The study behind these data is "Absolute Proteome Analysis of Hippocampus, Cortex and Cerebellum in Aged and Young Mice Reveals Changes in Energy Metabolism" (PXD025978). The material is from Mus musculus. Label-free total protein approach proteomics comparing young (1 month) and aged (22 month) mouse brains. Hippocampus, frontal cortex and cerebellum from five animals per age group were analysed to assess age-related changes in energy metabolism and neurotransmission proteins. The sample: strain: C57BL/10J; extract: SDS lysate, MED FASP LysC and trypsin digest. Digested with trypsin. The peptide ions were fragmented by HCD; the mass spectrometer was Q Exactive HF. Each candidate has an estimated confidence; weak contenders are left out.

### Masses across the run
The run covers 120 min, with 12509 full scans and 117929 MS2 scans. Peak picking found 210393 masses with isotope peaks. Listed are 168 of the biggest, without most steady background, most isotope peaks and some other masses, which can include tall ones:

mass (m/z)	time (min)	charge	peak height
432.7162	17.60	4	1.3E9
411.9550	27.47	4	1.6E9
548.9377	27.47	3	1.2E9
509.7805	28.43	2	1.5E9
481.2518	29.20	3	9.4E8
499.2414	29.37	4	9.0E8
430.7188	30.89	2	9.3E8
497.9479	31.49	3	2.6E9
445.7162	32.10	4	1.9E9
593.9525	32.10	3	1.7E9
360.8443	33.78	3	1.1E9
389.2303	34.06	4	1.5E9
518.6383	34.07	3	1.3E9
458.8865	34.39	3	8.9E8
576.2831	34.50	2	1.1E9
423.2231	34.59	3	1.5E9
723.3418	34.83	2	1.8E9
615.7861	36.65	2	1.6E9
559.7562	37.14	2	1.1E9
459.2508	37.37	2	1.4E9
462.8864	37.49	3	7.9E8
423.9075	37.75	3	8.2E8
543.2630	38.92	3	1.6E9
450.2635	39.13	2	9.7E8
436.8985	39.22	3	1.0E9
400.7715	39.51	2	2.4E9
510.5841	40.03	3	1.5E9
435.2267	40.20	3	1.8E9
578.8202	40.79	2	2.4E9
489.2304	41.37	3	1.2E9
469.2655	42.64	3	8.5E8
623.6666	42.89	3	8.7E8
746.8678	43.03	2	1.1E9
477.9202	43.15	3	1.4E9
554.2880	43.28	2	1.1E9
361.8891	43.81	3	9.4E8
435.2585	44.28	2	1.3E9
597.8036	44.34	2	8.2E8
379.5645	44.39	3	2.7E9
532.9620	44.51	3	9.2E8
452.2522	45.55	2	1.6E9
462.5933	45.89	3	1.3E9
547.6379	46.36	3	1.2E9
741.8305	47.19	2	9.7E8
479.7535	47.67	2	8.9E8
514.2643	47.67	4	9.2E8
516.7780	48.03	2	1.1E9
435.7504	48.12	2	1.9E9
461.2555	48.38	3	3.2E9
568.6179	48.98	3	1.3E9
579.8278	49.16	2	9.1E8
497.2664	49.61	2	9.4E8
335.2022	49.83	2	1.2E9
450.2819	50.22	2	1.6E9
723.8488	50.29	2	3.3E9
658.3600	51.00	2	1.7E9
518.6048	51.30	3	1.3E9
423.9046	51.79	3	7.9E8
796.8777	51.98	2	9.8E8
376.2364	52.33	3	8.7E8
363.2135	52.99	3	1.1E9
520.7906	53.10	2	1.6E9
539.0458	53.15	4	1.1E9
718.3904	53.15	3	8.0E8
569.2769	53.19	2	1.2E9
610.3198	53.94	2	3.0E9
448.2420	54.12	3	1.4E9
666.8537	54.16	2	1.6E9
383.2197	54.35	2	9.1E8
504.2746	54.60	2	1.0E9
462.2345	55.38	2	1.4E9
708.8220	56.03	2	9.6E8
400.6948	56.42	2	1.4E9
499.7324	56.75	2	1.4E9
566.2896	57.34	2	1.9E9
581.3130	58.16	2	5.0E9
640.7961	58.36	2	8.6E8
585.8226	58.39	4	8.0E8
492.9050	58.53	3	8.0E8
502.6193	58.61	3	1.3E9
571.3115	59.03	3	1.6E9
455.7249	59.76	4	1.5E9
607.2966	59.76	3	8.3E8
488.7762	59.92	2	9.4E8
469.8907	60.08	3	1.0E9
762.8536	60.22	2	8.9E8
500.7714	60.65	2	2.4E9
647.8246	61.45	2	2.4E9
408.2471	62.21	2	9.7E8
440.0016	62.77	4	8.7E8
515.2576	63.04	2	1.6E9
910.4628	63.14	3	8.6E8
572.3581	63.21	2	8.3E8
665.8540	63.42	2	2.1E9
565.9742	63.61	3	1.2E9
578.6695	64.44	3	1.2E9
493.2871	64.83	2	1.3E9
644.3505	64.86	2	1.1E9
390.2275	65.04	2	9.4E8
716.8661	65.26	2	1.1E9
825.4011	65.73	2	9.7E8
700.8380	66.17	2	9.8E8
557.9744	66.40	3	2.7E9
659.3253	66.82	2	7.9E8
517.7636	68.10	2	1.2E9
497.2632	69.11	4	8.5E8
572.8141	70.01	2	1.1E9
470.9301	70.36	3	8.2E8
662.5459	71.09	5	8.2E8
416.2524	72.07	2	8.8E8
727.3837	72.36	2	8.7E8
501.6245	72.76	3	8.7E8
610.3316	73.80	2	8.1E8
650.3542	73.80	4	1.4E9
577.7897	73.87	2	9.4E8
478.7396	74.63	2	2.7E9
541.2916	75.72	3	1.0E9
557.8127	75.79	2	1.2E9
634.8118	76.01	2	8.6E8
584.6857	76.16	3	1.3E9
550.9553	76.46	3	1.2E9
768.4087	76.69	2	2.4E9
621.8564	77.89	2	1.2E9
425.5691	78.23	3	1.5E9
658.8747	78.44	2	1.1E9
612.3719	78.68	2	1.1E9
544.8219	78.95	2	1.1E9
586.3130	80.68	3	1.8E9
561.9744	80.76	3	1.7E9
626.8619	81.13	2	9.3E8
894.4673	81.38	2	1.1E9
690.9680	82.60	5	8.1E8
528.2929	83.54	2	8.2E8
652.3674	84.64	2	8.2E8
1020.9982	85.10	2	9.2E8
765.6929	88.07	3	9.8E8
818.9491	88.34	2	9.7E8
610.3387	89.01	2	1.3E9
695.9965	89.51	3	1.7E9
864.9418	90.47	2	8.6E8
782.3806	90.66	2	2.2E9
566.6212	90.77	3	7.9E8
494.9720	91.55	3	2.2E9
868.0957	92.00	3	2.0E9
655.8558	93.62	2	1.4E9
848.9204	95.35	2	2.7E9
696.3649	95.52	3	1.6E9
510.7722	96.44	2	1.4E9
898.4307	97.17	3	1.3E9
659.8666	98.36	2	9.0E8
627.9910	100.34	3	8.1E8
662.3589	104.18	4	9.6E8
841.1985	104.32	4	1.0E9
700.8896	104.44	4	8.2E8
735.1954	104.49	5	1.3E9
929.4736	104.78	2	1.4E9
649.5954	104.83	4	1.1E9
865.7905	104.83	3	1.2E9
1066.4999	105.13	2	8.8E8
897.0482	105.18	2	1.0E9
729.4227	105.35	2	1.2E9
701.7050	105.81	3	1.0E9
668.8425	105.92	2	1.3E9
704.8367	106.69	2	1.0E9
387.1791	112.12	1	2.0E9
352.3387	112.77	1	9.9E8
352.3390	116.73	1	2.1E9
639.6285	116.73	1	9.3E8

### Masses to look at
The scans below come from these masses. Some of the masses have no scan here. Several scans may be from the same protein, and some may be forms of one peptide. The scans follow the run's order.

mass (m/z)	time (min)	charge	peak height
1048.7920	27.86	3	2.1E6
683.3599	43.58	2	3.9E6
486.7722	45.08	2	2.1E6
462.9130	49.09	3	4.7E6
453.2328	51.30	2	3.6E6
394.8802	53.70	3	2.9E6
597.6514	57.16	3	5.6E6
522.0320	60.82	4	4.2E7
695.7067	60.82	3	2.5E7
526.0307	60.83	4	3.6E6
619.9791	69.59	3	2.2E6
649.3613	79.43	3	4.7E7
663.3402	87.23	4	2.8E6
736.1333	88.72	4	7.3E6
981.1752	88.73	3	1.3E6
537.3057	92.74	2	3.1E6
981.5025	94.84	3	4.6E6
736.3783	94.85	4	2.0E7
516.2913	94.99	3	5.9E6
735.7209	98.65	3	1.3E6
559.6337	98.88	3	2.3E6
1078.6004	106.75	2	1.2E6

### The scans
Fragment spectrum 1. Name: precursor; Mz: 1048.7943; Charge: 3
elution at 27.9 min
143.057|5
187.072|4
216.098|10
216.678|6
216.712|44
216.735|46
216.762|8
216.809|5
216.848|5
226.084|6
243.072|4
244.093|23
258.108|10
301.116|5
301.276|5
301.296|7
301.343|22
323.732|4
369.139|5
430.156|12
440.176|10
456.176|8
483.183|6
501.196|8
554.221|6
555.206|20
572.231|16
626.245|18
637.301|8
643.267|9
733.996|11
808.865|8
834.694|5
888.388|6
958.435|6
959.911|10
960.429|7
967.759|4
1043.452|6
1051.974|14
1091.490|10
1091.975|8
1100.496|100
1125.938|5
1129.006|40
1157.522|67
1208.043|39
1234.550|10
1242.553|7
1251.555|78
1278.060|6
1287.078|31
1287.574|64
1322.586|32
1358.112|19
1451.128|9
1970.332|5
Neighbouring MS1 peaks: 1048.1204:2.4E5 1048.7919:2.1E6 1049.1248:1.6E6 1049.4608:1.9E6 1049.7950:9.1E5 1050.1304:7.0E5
Best match: NEGEAAASTGGPPSGSSASTTSSSSARDSCATGAK
Confidence: fairly confident, 90%
Fragment annotation: {"1100.50": "y24 2+", "1251.56": "y28 2+", "1157.52": "y26 2+", "1287.57": "y29 2+ isotope", "1129.01": "y25 2+", "1208.04": "y27 2+", "1322.59": "y30 2+", "1287.08": "y29 2+", "244.09": "b2", "555.21": "b6-NH3", "1358.11": "y31 2+", "626.25": "b7-NH3", "572.23": "b6", "1051.97": "y23 2+", "430.16": "b4", "1091.49": "y24-H2O 2+", "216.10": "a2", "258.11": "internal GEA", "643.27": "b7", "1451.13": "y33 2+", "808.87": "y17 2+", "501.20": "b5", "637.30": "y7", "1091.98": "y24-NH3 2+", "1242.55": "y28-H2O 2+", "226.08": "b2-H2O", "483.18": "b5-H2O", "554.22": "b6-H2O", "1043.45": "y23-NH3 2+", "1278.06": "y29-H2O 2+", "301.12": "b3", "967.76": "y33 3+", "187.07": "internal EG"}

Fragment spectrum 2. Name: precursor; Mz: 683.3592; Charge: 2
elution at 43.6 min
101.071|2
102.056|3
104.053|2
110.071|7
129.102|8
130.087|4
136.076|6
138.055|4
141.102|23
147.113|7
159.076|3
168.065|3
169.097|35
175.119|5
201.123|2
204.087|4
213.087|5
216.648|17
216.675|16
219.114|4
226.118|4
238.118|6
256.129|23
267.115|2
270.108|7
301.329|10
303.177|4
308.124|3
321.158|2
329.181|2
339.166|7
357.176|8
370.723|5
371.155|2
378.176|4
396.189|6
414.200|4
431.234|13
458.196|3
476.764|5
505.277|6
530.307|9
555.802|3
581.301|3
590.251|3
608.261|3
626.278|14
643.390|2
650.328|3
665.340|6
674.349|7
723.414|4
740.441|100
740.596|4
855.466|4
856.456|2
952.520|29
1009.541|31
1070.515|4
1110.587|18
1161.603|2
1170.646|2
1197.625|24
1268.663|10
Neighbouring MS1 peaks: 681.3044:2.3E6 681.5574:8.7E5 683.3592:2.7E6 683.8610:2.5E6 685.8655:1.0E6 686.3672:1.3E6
Best match: PASTGPDPLVQQR
Confidence: confident, 99%
Fragment annotation: {"740.44": "y6", "169.10": "b2", "1009.54": "y9", "952.52": "y8", "1197.63": "y11", "141.10": "a2", "256.13": "b3", "1110.59": "y10", "626.28": "b7", "431.23": "y3", "1268.66": "y12", "530.31": "y4", "357.18": "b4", "270.11": "internal GPD", "339.17": "b4-H2O", "674.35": "precursor-H2O 2+", "238.12": "b3-H2O", "505.28": "y9 2+", "396.19": "b5-H2O", "370.72": "y6 2+", "213.09": "internal PD", "175.12": "y1", "476.76": "y8 2+", "414.20": "b5", "303.18": "y2", "723.41": "y6-NH3", "855.47": "y7", "555.80": "y10 2+", "159.08": "internal AS", "608.26": "b7-H2O", "329.18": "a4", "101.07": "imm Q", "371.16": "internal TGPD", "643.39": "y5"}

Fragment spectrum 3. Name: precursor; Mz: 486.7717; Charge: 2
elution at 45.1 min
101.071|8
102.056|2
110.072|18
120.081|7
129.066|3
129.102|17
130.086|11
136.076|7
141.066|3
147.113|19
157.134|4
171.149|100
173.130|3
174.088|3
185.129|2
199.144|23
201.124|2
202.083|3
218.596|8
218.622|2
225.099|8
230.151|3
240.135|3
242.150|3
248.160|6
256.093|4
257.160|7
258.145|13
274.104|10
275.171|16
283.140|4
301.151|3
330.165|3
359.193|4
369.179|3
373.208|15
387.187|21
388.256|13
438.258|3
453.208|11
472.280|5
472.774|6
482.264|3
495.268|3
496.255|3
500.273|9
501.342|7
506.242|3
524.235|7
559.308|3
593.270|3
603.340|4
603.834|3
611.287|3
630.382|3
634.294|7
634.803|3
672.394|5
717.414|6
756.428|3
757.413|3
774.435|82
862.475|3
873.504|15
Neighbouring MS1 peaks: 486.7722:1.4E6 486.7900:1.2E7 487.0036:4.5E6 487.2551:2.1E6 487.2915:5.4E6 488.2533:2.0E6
Best match: NSVLSVPEK
Confidence: fairly confident, 90%
Fragment annotation: {"147.11": "y1", "129.10": "y1-H2O", "373.21": "y3", "258.15": "y2-H2O", "130.09": "y1-NH3", "672.39": "y6", "472.28": "y4", "283.14": "b3-H2O", "559.31": "y5", "202.08": "b2", "301.15": "b3", "174.09": "a2", "102.06": "imm E"}
Probably mixed in: VVGSELIQK [z=2] - b2 199.14, y2 275.17, y3 388.26, y4 501.34, y5 630.38, y6 717.41, y7 774.44, y8 873.50

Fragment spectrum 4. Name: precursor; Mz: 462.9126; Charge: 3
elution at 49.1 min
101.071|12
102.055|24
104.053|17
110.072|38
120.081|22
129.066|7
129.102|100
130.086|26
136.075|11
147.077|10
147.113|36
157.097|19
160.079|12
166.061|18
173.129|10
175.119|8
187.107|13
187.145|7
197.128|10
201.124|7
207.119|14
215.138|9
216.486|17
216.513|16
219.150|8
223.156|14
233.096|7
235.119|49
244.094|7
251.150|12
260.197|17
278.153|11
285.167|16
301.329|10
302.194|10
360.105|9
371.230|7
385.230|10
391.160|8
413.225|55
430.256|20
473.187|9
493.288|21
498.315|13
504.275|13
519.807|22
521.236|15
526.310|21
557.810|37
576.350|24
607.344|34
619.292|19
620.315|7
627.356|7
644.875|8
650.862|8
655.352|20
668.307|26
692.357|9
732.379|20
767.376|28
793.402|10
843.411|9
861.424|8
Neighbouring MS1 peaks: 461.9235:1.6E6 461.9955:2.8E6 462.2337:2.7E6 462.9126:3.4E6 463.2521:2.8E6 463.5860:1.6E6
Best match: RQQLELDDELK
Confidence: confident, 99%
Fragment annotation: {"129.10": "y1-H2O", "413.23": "b3", "147.11": "y1", "130.09": "y1-NH3", "102.06": "imm E", "526.31": "b4", "655.35": "b5", "732.38": "y6", "619.29": "y5", "260.20": "y2", "285.17": "b2", "207.12": "b3 2+", "498.32": "a4", "101.07": "imm Q", "385.23": "a3", "473.19": "internal ELDD", "360.11": "internal DDE", "843.41": "y7-H2O", "861.42": "y7", "371.23": "y3-H2O", "627.36": "a5"}

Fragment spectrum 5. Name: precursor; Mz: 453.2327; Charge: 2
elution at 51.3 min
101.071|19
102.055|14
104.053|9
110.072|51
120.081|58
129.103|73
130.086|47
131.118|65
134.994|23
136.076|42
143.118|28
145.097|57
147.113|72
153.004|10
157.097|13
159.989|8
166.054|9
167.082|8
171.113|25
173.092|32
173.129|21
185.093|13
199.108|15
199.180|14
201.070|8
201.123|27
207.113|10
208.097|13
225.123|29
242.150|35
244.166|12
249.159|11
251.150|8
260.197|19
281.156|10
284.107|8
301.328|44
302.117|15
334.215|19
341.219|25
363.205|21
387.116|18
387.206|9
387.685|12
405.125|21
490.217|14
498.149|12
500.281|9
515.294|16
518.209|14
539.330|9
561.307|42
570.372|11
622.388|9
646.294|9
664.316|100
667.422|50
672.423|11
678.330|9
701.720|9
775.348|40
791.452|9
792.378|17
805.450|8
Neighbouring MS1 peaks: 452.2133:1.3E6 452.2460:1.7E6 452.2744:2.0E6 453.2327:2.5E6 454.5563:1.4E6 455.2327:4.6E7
Best match: LQCPTCIK
Confidence: confident, 99%
Fragment annotation: {"664.32": "y6", "129.10": "y1-H2O", "147.11": "y1", "130.09": "y1-NH3", "561.31": "y5", "775.35": "y7-NH3", "242.15": "b2", "225.12": "b2-NH3", "405.13": "internal CPTC", "363.21": "y3", "260.20": "y2", "101.07": "imm Q", "792.38": "y7", "302.12": "internal CPT", "387.69": "y7-H2O 2+", "281.16": "y5 2+", "284.11": "internal CPT-H2O"}

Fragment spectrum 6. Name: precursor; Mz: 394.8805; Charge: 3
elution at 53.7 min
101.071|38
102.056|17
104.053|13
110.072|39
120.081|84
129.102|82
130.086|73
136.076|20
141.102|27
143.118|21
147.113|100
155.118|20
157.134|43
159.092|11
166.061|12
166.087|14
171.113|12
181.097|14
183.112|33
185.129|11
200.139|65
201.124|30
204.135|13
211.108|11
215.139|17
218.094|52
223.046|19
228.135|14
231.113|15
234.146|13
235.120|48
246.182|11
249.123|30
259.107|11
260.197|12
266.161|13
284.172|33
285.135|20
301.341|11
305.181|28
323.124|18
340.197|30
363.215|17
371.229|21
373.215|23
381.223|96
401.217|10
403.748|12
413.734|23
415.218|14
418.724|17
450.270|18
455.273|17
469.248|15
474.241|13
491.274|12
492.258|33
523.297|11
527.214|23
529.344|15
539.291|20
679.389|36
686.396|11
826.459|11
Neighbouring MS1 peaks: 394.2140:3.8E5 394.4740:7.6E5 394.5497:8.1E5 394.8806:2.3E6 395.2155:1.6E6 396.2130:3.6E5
Best match: NLEFGLQPHK
Confidence: confident, 99%
Fragment annotation: {"147.11": "y1", "381.22": "y3", "120.08": "imm F", "129.10": "y1-H2O", "130.09": "y1-NH3", "200.14": "a2", "110.07": "imm H", "101.07": "imm Q", "679.39": "y6", "492.26": "y4-NH3", "284.17": "y2", "340.20": "y6 2+", "413.73": "y7 2+", "102.06": "imm E", "363.22": "y3-H2O", "469.25": "y8-H2O 2+", "228.14": "b2", "266.16": "y2-H2O", "491.27": "y4-H2O", "826.46": "y7", "211.11": "b2-NH3"}

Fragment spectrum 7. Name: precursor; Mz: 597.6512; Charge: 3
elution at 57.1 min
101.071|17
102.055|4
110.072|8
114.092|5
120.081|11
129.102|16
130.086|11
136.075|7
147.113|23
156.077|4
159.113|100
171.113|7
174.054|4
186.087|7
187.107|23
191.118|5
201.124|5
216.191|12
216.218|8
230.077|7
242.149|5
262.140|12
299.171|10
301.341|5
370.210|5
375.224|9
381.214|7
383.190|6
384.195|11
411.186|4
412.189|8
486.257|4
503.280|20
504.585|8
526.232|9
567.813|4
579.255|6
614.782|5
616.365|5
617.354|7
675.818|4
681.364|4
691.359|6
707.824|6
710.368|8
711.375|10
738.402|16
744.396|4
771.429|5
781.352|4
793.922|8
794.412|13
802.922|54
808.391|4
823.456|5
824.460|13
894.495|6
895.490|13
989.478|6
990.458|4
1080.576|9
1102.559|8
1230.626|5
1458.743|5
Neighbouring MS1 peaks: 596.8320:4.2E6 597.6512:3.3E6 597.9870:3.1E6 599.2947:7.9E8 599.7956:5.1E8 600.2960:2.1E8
Best match: SVENQVRYAQIQLDK
Confidence: confident, 99%
Fragment annotation: {"159.11": "a2", "802.92": "y13 2+", "147.11": "y1", "187.11": "b2", "503.28": "y4", "101.07": "imm Q", "738.40": "y12 2+", "129.10": "y1-H2O", "794.41": "y13-NH3 2+", "262.14": "y2", "130.09": "y1-NH3", "375.22": "y3", "793.92": "y13-H2O 2+", "617.35": "y10 2+", "136.08": "imm Y", "616.37": "y5", "242.15": "internal QI", "102.06": "imm E", "567.81": "y9 2+", "486.26": "y4-NH3"}
Probably mixed in: LGQALTEVYAK [z=2] - b2 171.11, b3 299.17, b4 370.21, y3 381.21, y6 710.37, y7 823.46, y8 894.50

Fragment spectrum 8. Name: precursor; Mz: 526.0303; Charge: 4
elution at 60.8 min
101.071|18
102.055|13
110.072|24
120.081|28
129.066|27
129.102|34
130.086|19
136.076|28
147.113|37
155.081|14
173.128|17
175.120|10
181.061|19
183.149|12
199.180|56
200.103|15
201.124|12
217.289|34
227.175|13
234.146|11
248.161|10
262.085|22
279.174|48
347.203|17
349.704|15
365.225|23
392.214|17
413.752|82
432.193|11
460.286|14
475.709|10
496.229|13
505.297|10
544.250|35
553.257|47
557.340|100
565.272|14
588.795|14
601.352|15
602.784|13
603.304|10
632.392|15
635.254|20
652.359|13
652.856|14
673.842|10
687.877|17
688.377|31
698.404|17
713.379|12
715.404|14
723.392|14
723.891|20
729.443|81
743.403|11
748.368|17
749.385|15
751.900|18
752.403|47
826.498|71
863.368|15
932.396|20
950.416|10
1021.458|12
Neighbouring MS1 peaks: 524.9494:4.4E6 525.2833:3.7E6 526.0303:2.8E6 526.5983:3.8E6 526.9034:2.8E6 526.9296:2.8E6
Best match: NM(+15.99)QTSGRLSNVAPPCILRK
Confidence: confident, 99%
Fragment annotation: {"413.75": "y7 2+", "729.44": "y6", "826.50": "y7", "553.26": "b10 2+", "147.11": "y1", "544.25": "b10-H2O 2+", "129.10": "y1-H2O", "365.23": "y6 2+", "262.09": "b2", "130.09": "y1-NH3", "101.07": "imm Q", "632.39": "y5", "602.78": "b11 2+", "496.23": "b9 2+"}

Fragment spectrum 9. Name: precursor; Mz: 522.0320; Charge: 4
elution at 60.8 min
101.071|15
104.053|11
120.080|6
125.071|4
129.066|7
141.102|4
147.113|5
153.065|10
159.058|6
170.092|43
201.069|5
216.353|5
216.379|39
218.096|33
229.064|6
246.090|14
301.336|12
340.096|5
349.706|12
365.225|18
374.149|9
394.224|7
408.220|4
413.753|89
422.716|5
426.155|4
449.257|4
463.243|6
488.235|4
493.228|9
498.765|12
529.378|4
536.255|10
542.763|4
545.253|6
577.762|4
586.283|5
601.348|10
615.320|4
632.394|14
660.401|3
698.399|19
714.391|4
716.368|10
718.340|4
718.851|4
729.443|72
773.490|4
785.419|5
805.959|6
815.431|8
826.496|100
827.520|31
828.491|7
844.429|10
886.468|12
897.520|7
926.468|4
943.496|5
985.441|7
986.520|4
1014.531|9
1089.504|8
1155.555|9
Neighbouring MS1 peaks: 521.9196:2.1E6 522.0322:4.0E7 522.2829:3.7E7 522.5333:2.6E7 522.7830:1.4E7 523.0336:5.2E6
Compared with scan 8, the neutral mass is about 15.99 Da lighter. The peaks in common include scan 8's y1, y5, y6, y6 2+, y7 and y7 2+. Moved by the same mass, divided by the ion's charge: scan 8's b2 to 246.09, b9 2+ to 488.24, b10 2+ to 545.25.
Best match: NMQTSGRLSNVAPPCILRK
Confidence: confident, 99%
Fragment annotation: {"826.50": "y7", "413.75": "y7 2+", "729.44": "y6", "218.10": "a2", "365.23": "y6 2+", "101.07": "imm Q", "246.09": "b2", "632.39": "y5", "104.05": "imm M", "536.26": "b10-H2O 2+", "374.15": "b3", "1089.50": "b10", "897.52": "y8", "229.06": "b2-NH3", "805.96": "y15 2+", "545.25": "b10 2+", "201.07": "internal PC", "586.28": "b11-NH3 2+", "147.11": "y1", "718.85": "b14-NH3 2+", "488.24": "b9 2+", "529.38": "y4"}

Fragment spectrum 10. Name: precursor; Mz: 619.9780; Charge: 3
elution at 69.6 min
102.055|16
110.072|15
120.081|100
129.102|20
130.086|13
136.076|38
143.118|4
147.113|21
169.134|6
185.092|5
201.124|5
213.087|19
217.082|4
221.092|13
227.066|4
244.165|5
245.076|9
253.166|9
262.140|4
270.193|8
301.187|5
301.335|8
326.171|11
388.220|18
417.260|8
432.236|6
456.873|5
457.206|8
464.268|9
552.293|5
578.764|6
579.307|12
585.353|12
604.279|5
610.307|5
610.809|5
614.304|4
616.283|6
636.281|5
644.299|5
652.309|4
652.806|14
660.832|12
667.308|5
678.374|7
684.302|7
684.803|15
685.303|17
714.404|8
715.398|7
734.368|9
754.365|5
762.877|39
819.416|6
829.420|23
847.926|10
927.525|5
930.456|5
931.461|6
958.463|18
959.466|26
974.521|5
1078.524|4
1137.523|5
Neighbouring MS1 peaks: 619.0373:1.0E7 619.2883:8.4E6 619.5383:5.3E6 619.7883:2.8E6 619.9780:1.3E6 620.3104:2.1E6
Best match: YGIGFTNMVERTTPGSK
Confidence: confident, 99%
Fragment annotation: {"120.08": "imm F", "762.88": "y14 2+", "136.08": "imm Y", "147.11": "y1", "129.10": "y1-H2O", "388.22": "y4", "102.06": "imm E", "130.09": "y1-NH3", "221.09": "b2", "660.83": "y12 2+", "847.93": "y16 2+", "734.37": "y13 2+", "819.42": "y15 2+", "610.81": "y11 2+ isotope", "610.31": "y11 2+", "974.52": "y9", "754.37": "y14-NH3 2+", "614.30": "precursor-NH3 3+"}

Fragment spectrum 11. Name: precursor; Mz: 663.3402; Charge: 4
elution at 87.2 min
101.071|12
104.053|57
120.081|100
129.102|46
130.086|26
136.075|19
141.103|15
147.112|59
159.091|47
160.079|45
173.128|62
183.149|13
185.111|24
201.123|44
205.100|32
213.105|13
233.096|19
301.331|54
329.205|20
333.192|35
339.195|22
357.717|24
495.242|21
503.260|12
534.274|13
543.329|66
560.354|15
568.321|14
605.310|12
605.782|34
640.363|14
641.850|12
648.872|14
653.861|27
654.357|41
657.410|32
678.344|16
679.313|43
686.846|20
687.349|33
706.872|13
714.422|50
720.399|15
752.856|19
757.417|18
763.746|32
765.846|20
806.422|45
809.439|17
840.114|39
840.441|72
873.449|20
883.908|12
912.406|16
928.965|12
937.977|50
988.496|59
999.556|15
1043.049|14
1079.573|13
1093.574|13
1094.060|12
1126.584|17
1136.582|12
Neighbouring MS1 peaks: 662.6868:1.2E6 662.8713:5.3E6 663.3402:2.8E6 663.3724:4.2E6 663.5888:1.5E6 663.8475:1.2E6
Best match: NSRHPIFNEDFFFDGLGPASVRK
Confidence: fairly confident, 90%
Fragment annotation: {"120.08": "imm F", "543.33": "y5-NH3", "147.11": "y1", "714.42": "y7", "129.10": "y1-H2O", "679.31": "b11 2+", "605.78": "b10 2+", "657.41": "y6", "130.09": "y1-NH3", "357.72": "y7 2+", "495.24": "b4", "329.21": "y6 2+", "752.86": "b12 2+", "912.41": "b15 2+", "560.35": "y5", "999.56": "y10", "883.91": "b14 2+"}

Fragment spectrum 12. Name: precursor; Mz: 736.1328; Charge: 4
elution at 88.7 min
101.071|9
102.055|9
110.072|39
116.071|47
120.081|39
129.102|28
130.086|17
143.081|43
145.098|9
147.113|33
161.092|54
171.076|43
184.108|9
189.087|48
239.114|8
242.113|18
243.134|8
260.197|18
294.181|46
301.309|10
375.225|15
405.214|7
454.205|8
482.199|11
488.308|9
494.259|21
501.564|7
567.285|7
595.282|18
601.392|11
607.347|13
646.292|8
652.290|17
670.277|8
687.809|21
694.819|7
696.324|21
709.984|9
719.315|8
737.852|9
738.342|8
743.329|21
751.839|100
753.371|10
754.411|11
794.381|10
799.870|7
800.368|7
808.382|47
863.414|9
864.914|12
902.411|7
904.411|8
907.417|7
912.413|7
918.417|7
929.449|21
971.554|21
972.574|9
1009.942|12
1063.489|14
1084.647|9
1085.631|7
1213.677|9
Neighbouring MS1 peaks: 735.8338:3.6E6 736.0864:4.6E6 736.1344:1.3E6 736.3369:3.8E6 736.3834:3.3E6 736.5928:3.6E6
Best match: NPPSARNGGHEADAQILELNQQLLDLK
Confidence: confident, 99%
Fragment annotation: {"751.84": "b15 2+", "808.38": "b16 2+", "110.07": "imm H", "147.11": "y1", "129.10": "y1-H2O", "743.33": "b15-NH3 2+", "971.55": "y8", "687.81": "b14 2+", "929.45": "b18 2+", "260.20": "y2", "652.29": "b13 2+", "130.09": "y1-NH3", "375.23": "y3", "607.35": "y10 2+", "864.91": "b17 2+", "601.39": "y5", "794.38": "b8", "101.07": "imm Q", "488.31": "y4", "1213.68": "y10", "184.11": "a2", "1084.65": "y9", "102.06": "imm E", "243.13": "internal LE", "800.37": "b16-NH3 2+ isotope", "501.56": "b15 3+", "799.87": "b16-NH3 2+"}

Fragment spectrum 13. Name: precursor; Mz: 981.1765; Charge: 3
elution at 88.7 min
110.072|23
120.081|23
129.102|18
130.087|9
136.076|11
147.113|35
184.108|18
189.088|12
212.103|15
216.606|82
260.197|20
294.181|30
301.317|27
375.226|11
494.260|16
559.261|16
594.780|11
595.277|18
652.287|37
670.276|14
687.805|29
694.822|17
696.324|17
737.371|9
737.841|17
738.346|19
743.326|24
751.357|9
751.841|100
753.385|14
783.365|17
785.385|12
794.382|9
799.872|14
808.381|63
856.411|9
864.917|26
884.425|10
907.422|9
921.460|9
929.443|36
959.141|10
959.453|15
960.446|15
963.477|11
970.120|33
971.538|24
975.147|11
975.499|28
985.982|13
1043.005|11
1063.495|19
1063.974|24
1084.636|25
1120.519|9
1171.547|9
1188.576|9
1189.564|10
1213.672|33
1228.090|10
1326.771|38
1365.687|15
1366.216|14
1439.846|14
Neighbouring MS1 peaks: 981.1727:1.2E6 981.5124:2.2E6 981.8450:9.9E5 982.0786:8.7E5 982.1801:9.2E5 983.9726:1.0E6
Same neutral mass as scan 12, at another charge and at about the same time. Shared peaks include that scan's b17 2+, b18 2+, y1, y2, y3, y8, y9 and y10.
Best match: NPPSARNGGHEADAQILELNQQLLDLK
Confidence: confident, 99%
Fragment annotation: {"751.84": "b15 2+", "808.38": "b16 2+", "1326.77": "y11", "652.29": "b13 2+", "929.44": "b18 2+", "147.11": "y1", "1213.67": "y10", "687.81": "b14 2+", "975.50": "precursor-NH3 3+", "864.92": "b17 2+", "1084.64": "y9", "743.33": "b15-NH3 2+", "971.54": "y8", "110.07": "imm H", "260.20": "y2", "129.10": "y1-H2O", "184.11": "a2", "559.26": "b11 2+", "1365.69": "y25 2+", "212.10": "b2", "1439.85": "y12", "799.87": "b16-NH3 2+", "985.98": "b19 2+", "1043.01": "b20 2+", "594.78": "b12 2+", "375.23": "y3", "794.38": "b8", "856.41": "b17-NH3 2+", "130.09": "y1-NH3", "1171.55": "b12-NH3", "737.37": "b7"}

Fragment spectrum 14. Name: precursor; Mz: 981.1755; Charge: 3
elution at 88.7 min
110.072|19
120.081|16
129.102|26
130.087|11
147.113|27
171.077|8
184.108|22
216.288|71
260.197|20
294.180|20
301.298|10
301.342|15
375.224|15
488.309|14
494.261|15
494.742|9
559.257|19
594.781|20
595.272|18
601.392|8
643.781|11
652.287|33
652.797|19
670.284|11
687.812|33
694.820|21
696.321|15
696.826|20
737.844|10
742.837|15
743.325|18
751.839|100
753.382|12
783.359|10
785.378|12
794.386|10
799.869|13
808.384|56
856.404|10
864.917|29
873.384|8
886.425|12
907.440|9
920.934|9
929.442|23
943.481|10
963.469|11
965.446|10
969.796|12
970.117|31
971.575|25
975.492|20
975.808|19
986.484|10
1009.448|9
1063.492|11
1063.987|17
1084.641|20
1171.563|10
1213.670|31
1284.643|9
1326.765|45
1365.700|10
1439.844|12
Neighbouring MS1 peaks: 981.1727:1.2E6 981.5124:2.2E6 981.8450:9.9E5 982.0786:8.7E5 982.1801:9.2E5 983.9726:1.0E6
The same neutral mass as scan 12, in a different charge state and at about the same time. Shared peaks include scan 12's b18 2+, y1, y2, y3, y4, y5, y9 and y10.
Best match: NPPSARNGGHEADAQILELNQQLLDLK
Confidence: confident, 99%
Fragment annotation: {"751.84": "b15 2+", "808.38": "b16 2+", "1326.77": "y11", "652.29": "b13 2+", "687.81": "b14 2+", "1213.67": "y10", "864.92": "b17 2+", "147.11": "y1", "129.10": "y1-H2O", "929.44": "b18 2+", "184.11": "a2", "1084.64": "y9", "260.20": "y2", "594.78": "b12 2+", "975.49": "precursor-NH3 3+", "110.07": "imm H", "559.26": "b11 2+", "743.33": "b15-NH3 2+", "375.22": "y3", "742.84": "b15-H2O 2+", "488.31": "y4", "799.87": "b16-NH3 2+", "1439.84": "y12", "130.09": "y1-NH3", "643.78": "b13-NH3 2+", "1365.70": "y25 2+", "794.39": "b8", "856.40": "b17-NH3 2+", "494.74": "b10 2+", "920.93": "b18-NH3 2+", "601.39": "y5"}

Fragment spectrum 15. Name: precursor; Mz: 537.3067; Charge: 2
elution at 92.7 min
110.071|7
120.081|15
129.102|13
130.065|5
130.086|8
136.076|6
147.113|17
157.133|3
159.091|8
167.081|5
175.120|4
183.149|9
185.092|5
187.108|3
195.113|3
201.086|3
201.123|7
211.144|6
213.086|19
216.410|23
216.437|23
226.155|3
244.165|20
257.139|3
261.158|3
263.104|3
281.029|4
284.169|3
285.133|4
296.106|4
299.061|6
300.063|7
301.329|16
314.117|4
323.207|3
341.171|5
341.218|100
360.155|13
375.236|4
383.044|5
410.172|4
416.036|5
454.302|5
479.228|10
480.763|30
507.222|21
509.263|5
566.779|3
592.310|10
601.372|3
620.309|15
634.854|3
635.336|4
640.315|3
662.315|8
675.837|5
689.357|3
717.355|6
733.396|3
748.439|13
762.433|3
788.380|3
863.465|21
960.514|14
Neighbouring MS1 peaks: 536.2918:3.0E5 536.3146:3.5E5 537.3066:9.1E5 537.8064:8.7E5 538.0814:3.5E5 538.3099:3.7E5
Best match: IPDFFIPPK
Confidence: confident, 99%
Fragment annotation: {"341.22": "y3", "480.76": "y8 2+", "507.22": "internal PDFF", "863.47": "y7", "244.17": "y2", "213.09": "internal PD", "147.11": "y1", "120.08": "imm F", "620.31": "b5", "960.51": "y8", "748.44": "y6", "129.10": "y1-H2O", "360.16": "internal PDF", "592.31": "a5", "183.15": "a2", "130.09": "y1-NH3", "211.14": "b2", "717.36": "internal PDFFIP", "185.09": "internal PD-CO", "454.30": "y4", "410.17": "internal DFF", "323.21": "y3-H2O", "226.16": "y2-H2O", "601.37": "y5", "263.10": "internal DF", "733.40": "b6", "261.16": "internal FI", "195.11": "internal PP"}

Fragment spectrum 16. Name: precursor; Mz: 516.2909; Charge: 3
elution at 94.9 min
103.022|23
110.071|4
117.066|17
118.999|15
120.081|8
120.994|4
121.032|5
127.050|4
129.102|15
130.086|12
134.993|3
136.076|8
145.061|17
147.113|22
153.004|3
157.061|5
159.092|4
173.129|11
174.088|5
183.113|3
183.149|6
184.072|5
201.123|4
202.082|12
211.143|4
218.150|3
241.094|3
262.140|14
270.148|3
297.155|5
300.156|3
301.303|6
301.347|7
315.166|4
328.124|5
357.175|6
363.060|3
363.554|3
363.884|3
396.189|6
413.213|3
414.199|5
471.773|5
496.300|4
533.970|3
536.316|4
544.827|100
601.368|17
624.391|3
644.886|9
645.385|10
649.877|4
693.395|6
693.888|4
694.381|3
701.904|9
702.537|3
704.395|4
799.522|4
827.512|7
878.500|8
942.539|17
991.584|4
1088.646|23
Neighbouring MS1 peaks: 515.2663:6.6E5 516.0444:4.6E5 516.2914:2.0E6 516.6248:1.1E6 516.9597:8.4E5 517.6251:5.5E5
Best match: GSNSLPLLRSFLDK
Confidence: confident, 99%
Fragment annotation: {"544.83": "y9 2+", "1088.65": "y9", "147.11": "y1", "145.06": "b2", "117.07": "a2", "601.37": "y10 2+", "129.10": "y1-H2O", "262.14": "y2", "130.09": "y1-NH3", "202.08": "internal SN", "173.13": "internal SL-CO", "645.39": "y11 2+ isotope", "644.89": "y11 2+", "701.90": "y12 2+", "120.08": "imm F", "183.15": "internal LP-CO", "693.40": "y12-NH3 2+", "174.09": "internal SN-CO", "328.12": "b4-H2O", "184.07": "internal SN-H2O", "297.16": "internal NSL-H2O", "991.58": "y8", "496.30": "y8 2+", "536.32": "y9-NH3 2+", "315.17": "internal NSL", "211.14": "internal LP", "201.12": "internal SL", "127.05": "b2-H2O", "183.11": "internal SL-H2O", "241.09": "b3-H2O"}

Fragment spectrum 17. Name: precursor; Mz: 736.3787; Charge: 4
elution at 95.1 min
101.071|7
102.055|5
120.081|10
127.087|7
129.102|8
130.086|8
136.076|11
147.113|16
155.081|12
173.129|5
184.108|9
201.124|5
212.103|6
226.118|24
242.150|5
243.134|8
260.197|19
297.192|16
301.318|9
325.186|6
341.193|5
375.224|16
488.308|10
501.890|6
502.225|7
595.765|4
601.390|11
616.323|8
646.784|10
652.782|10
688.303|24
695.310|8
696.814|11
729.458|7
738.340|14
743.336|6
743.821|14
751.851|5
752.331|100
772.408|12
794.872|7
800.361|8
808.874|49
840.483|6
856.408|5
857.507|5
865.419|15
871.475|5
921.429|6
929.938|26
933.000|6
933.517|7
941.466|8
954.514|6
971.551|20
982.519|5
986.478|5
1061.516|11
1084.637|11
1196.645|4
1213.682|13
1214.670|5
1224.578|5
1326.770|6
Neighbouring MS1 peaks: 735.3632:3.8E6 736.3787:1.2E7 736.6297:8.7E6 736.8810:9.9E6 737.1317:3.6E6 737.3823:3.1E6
Compared with scan 13, this peptide measures about 0.98 Da heavier. The peaks in common include that scan's b2, y1, y2, y3, y8, y9, y10 and y11. Moved by the same mass, divided by the ion's charge: that scan's b13 2+ to 652.78, b14 2+ to 688.30, b15 2+ to 752.33, b16 2+ to 808.87, b17 2+ to 865.42.
Best match: NPPSARN(+0.98)GGHEADAQILELNQQLLDLK
Confidence: fairly confident, 90%
Fragment annotation: {"752.33": "b15 2+", "808.87": "b16 2+", "929.94": "b18 2+", "688.30": "b14 2+", "971.55": "y8", "260.20": "y2", "147.11": "y1", "375.22": "y3", "865.42": "b17 2+", "743.82": "b15-NH3 2+", "1213.68": "y10", "1084.64": "y9", "601.39": "y5", "488.31": "y4", "652.78": "b13 2+", "184.11": "a2", "800.36": "b16-NH3 2+", "129.10": "y1-H2O", "243.13": "internal LE", "130.09": "y1-NH3", "502.23": "b15 3+ isotope", "729.46": "y6", "101.07": "imm Q", "501.89": "b15 3+", "921.43": "b18-NH3 2+", "212.10": "b2", "1326.77": "y11", "840.48": "y7-NH3", "102.06": "imm E", "986.48": "b19 2+", "857.51": "y7", "856.41": "b17-H2O 2+", "242.15": "internal QI", "1196.65": "y10-NH3"}

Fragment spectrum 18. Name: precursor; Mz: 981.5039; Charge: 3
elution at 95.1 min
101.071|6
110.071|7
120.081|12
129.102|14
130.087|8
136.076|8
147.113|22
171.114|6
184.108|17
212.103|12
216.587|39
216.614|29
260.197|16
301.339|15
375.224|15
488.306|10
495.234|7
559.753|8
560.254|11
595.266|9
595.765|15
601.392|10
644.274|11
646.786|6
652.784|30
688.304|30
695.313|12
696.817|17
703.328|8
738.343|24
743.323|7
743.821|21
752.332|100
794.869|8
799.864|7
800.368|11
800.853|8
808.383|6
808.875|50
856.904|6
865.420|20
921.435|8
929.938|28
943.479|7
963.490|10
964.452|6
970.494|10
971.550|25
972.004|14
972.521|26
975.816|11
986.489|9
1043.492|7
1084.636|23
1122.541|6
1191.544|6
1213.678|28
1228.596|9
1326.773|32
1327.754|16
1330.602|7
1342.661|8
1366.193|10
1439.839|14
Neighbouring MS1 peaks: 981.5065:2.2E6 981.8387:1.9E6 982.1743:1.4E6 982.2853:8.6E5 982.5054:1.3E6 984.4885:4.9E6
Same neutral mass as scan 17, in a different charge state and at about the same time. Shared peaks include scan 17's y2, y3, y4, y5, y8, y9, y10 and y11.
Best match: NPPSARN(+0.98)GGHEADAQILELNQQLLDLK
Confidence: fairly confident, 90%
Fragment annotation: {"752.33": "b15 2+", "808.88": "b16 2+", "1326.77": "y11", "652.78": "b13 2+", "688.30": "b14 2+", "929.94": "b18 2+", "1213.68": "y10", "971.55": "y8", "1084.64": "y9", "147.11": "y1", "743.82": "b15-NH3 2+", "865.42": "b17 2+", "184.11": "a2", "260.20": "y2", "375.22": "y3", "129.10": "y1-H2O", "1439.84": "y12", "212.10": "b2", "560.25": "b11 2+ isotope", "644.27": "b13-NH3 2+", "800.37": "b16-NH3 2+", "601.39": "y5", "1366.19": "y25 2+", "488.31": "y4", "595.27": "b12 2+", "559.75": "b11 2+", "130.09": "y1-NH3", "1043.49": "b20 2+", "110.07": "imm H", "799.86": "b16-H2O 2+", "495.23": "b10 2+", "743.32": "b15-H2O 2+", "856.90": "b17-NH3 2+", "101.07": "imm Q"}

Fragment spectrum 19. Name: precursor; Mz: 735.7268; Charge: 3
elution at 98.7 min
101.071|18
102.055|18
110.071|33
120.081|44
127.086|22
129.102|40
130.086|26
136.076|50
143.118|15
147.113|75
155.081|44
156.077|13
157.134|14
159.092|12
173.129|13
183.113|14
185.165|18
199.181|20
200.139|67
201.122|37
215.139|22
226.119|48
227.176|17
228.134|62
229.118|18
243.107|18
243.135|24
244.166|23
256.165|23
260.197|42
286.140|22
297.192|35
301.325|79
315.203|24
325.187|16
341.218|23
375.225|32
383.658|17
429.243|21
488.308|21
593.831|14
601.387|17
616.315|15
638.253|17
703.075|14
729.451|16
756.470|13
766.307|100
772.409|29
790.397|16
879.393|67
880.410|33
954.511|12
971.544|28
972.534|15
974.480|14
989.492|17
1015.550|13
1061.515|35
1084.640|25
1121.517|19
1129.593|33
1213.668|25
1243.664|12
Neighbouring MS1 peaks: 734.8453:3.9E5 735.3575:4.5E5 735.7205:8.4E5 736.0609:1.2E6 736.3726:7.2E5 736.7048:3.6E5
Relative to scan 12, the neutral mass is about 736.34 Da lighter. The peaks in common include scan 12's y1, y2, y3, y4, y5, y8, y9 and y10. Moved by the same mass, divided by the ion's charge: that scan's b15 2+ to 383.66 (b8 2+ here).
Best match: GGHEADAQILELNQQLLDLK
Confidence: fairly confident, 90%
Fragment annotation: {"766.31": "b8", "147.11": "y1", "879.39": "b9", "260.20": "y2", "129.10": "y1-H2O", "110.07": "imm H", "375.23": "y3", "971.54": "y8", "130.09": "y1-NH3", "1213.67": "y10", "1084.64": "y9", "488.31": "y4", "1121.52": "b11", "102.06": "imm E", "101.07": "imm Q", "601.39": "y5", "383.66": "b8 2+", "638.25": "b7", "729.45": "y6", "974.48": "b10-H2O", "954.51": "y8-NH3"}

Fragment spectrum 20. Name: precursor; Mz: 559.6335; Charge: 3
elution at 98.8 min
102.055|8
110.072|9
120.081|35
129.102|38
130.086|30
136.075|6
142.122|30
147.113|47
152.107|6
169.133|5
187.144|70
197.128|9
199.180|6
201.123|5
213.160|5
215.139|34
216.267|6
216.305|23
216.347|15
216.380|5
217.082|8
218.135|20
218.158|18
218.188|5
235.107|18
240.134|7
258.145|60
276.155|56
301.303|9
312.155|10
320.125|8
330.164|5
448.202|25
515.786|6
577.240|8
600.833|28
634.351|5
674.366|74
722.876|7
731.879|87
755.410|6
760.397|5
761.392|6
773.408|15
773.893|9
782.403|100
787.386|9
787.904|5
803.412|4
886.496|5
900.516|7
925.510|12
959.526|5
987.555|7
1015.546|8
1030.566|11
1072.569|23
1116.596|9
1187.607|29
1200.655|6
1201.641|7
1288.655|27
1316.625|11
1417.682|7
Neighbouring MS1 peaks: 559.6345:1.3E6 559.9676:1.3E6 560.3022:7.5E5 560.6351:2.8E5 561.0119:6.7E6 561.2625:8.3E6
Best match: ITDFGLARLLEGDEK
Confidence: confident, 99%
Fragment annotation: {"782.40": "y14 2+", "731.88": "y13 2+", "674.37": "y12 2+", "187.14": "a2", "258.15": "y2-H2O", "276.16": "y2", "147.11": "y1", "129.10": "y1-H2O", "120.08": "imm F", "215.14": "b2", "130.09": "y1-NH3", "600.83": "y11 2+", "448.20": "y4", "312.16": "b3-H2O", "773.89": "y14-NH3 2+", "197.13": "b2-H2O", "577.24": "y5", "217.08": "internal TD", "102.06": "imm E", "320.13": "internal DFG", "722.88": "y13-H2O 2+", "987.56": "b9", "1200.66": "y11", "330.16": "b3", "803.41": "y7"}

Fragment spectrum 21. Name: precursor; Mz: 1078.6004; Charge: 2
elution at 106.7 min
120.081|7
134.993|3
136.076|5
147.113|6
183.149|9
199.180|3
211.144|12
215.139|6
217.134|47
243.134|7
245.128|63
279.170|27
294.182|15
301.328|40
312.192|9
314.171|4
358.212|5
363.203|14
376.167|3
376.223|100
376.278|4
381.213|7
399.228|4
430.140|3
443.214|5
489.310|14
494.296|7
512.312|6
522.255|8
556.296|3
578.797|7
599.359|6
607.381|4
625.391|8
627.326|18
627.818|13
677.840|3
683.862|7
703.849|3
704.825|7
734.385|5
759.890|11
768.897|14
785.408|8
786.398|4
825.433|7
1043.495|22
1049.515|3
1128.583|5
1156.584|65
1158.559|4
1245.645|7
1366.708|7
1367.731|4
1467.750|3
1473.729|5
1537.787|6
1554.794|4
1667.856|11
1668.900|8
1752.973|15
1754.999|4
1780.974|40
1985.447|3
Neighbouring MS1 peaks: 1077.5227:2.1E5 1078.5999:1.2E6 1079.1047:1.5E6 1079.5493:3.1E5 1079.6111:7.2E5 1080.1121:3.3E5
Best match: RDTLLGEEELPLTSLLPFL
Confidence: confident, 99%
Fragment annotation: {"376.22": "y3", "1156.58": "b10", "245.13": "internal PF", "217.13": "internal PF-CO", "1780.97": "b16", "279.17": "y2", "1043.50": "b9", "627.33": "b11 2+", "294.18": "internal PLT-H2O", "1752.97": "a16", "768.90": "b14-H2O 2+", "489.31": "y4", "211.14": "internal LP", "1667.86": "b15", "312.19": "internal PLT", "183.15": "internal LP-CO", "785.41": "b7", "625.39": "internal PLTSLL", "522.26": "b9 2+", "243.13": "internal EL", "120.08": "imm F", "683.86": "b12 2+", "825.43": "b15-H2O 2+", "1366.71": "b12", "578.80": "b10 2+", "599.36": "b5", "1537.79": "b14-NH3", "215.14": "internal TL", "1128.58": "a10", "734.39": "b13 2+", "358.21": "y3-H2O", "1554.79": "b14", "1467.75": "b13"}

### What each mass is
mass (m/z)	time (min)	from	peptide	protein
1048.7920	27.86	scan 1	NEGEAAASTGGPPSGSSASTTSSSSARDSCATGAK	Cdk5r2
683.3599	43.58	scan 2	PASTGPDPLVQQR	Cdk5r2
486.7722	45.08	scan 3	NSVLSVPEK	Erbb4
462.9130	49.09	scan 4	RQQLELDDELK	Becn1
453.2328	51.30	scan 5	LQCPTCIK	Metap1
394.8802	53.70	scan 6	NLEFGLQPHK	Tdg
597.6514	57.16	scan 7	SVENQVRYAQIQLDK	Becn1
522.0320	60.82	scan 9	NMQTSGRLSNVAPPCILRK	Mapre3
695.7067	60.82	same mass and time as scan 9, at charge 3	NMQTSGRLSNVAPPCILRK	Mapre3
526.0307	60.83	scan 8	NM(+15.99)QTSGRLSNVAPPCILRK	Mapre3
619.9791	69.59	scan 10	YGIGFTNMVERTTPGSK	Tdg
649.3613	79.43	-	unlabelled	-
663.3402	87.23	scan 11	NSRHPIFNEDFFFDGLGPASVRK	C2cd4c
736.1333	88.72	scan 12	NPPSARNGGHEADAQILELNQQLLDLK	Mapre3
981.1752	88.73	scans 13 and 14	NPPSARNGGHEADAQILELNQQLLDLK	Mapre3
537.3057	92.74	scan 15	IPDFFIPPK	C2cd4c
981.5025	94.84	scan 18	NPPSARN(+0.98)GGHEADAQILELNQQLLDLK	Mapre3
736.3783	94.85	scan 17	NPPSARN(+0.98)GGHEADAQILELNQQLLDLK	Mapre3
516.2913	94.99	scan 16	GSNSLPLLRSFLDK	Tmem33
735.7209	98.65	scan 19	GGHEADAQILELNQQLLDLK	Mapre3
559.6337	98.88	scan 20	ITDFGLARLLEGDEK	Erbb4
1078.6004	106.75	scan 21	RDTLLGEEELPLTSLLPFL	C2cd4c

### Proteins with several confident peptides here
- Scans 1 and 2: 2 peptides of Cyclin-dependent kinase 5 activator 2 (Cdk5r2, O35926). These scans cover residues 87-99 and 327-361 of its 369 residues.
- Scans 3 and 20: 2 peptides of Receptor tyrosine-protein kinase erbB-4 (Erbb4, Q61527). These scans cover residues 859-873 and 1224-1232 of its 1308 residues.
- Scans 4 and 7: 2 peptides of Beclin-1 (Becn1, O88597). These scans cover residues 236-261 of its 448 residues.
- Scans 6 and 10: 2 peptides of G/T mismatch-specific thymine DNA glycosylase (Tdg, P56581). These scans cover residues 196-212 and 260-269 of its 421 residues.
- Scans 8, 9, 12, 13, 14, 17, 18 and 19: 3 peptides of Microtubule-associated protein RP/EB family member 3 (Mapre3, Q6PER3). These scans cover residues 168-213 of its 281 residues.
- Scans 11, 15 and 21: 3 peptides of C2 calcium-dependent domain-containing protein 4C (C2cd4c, Q5HZI2). These scans cover residues 44-52, 363-385 and 401-419 of its 419 residues.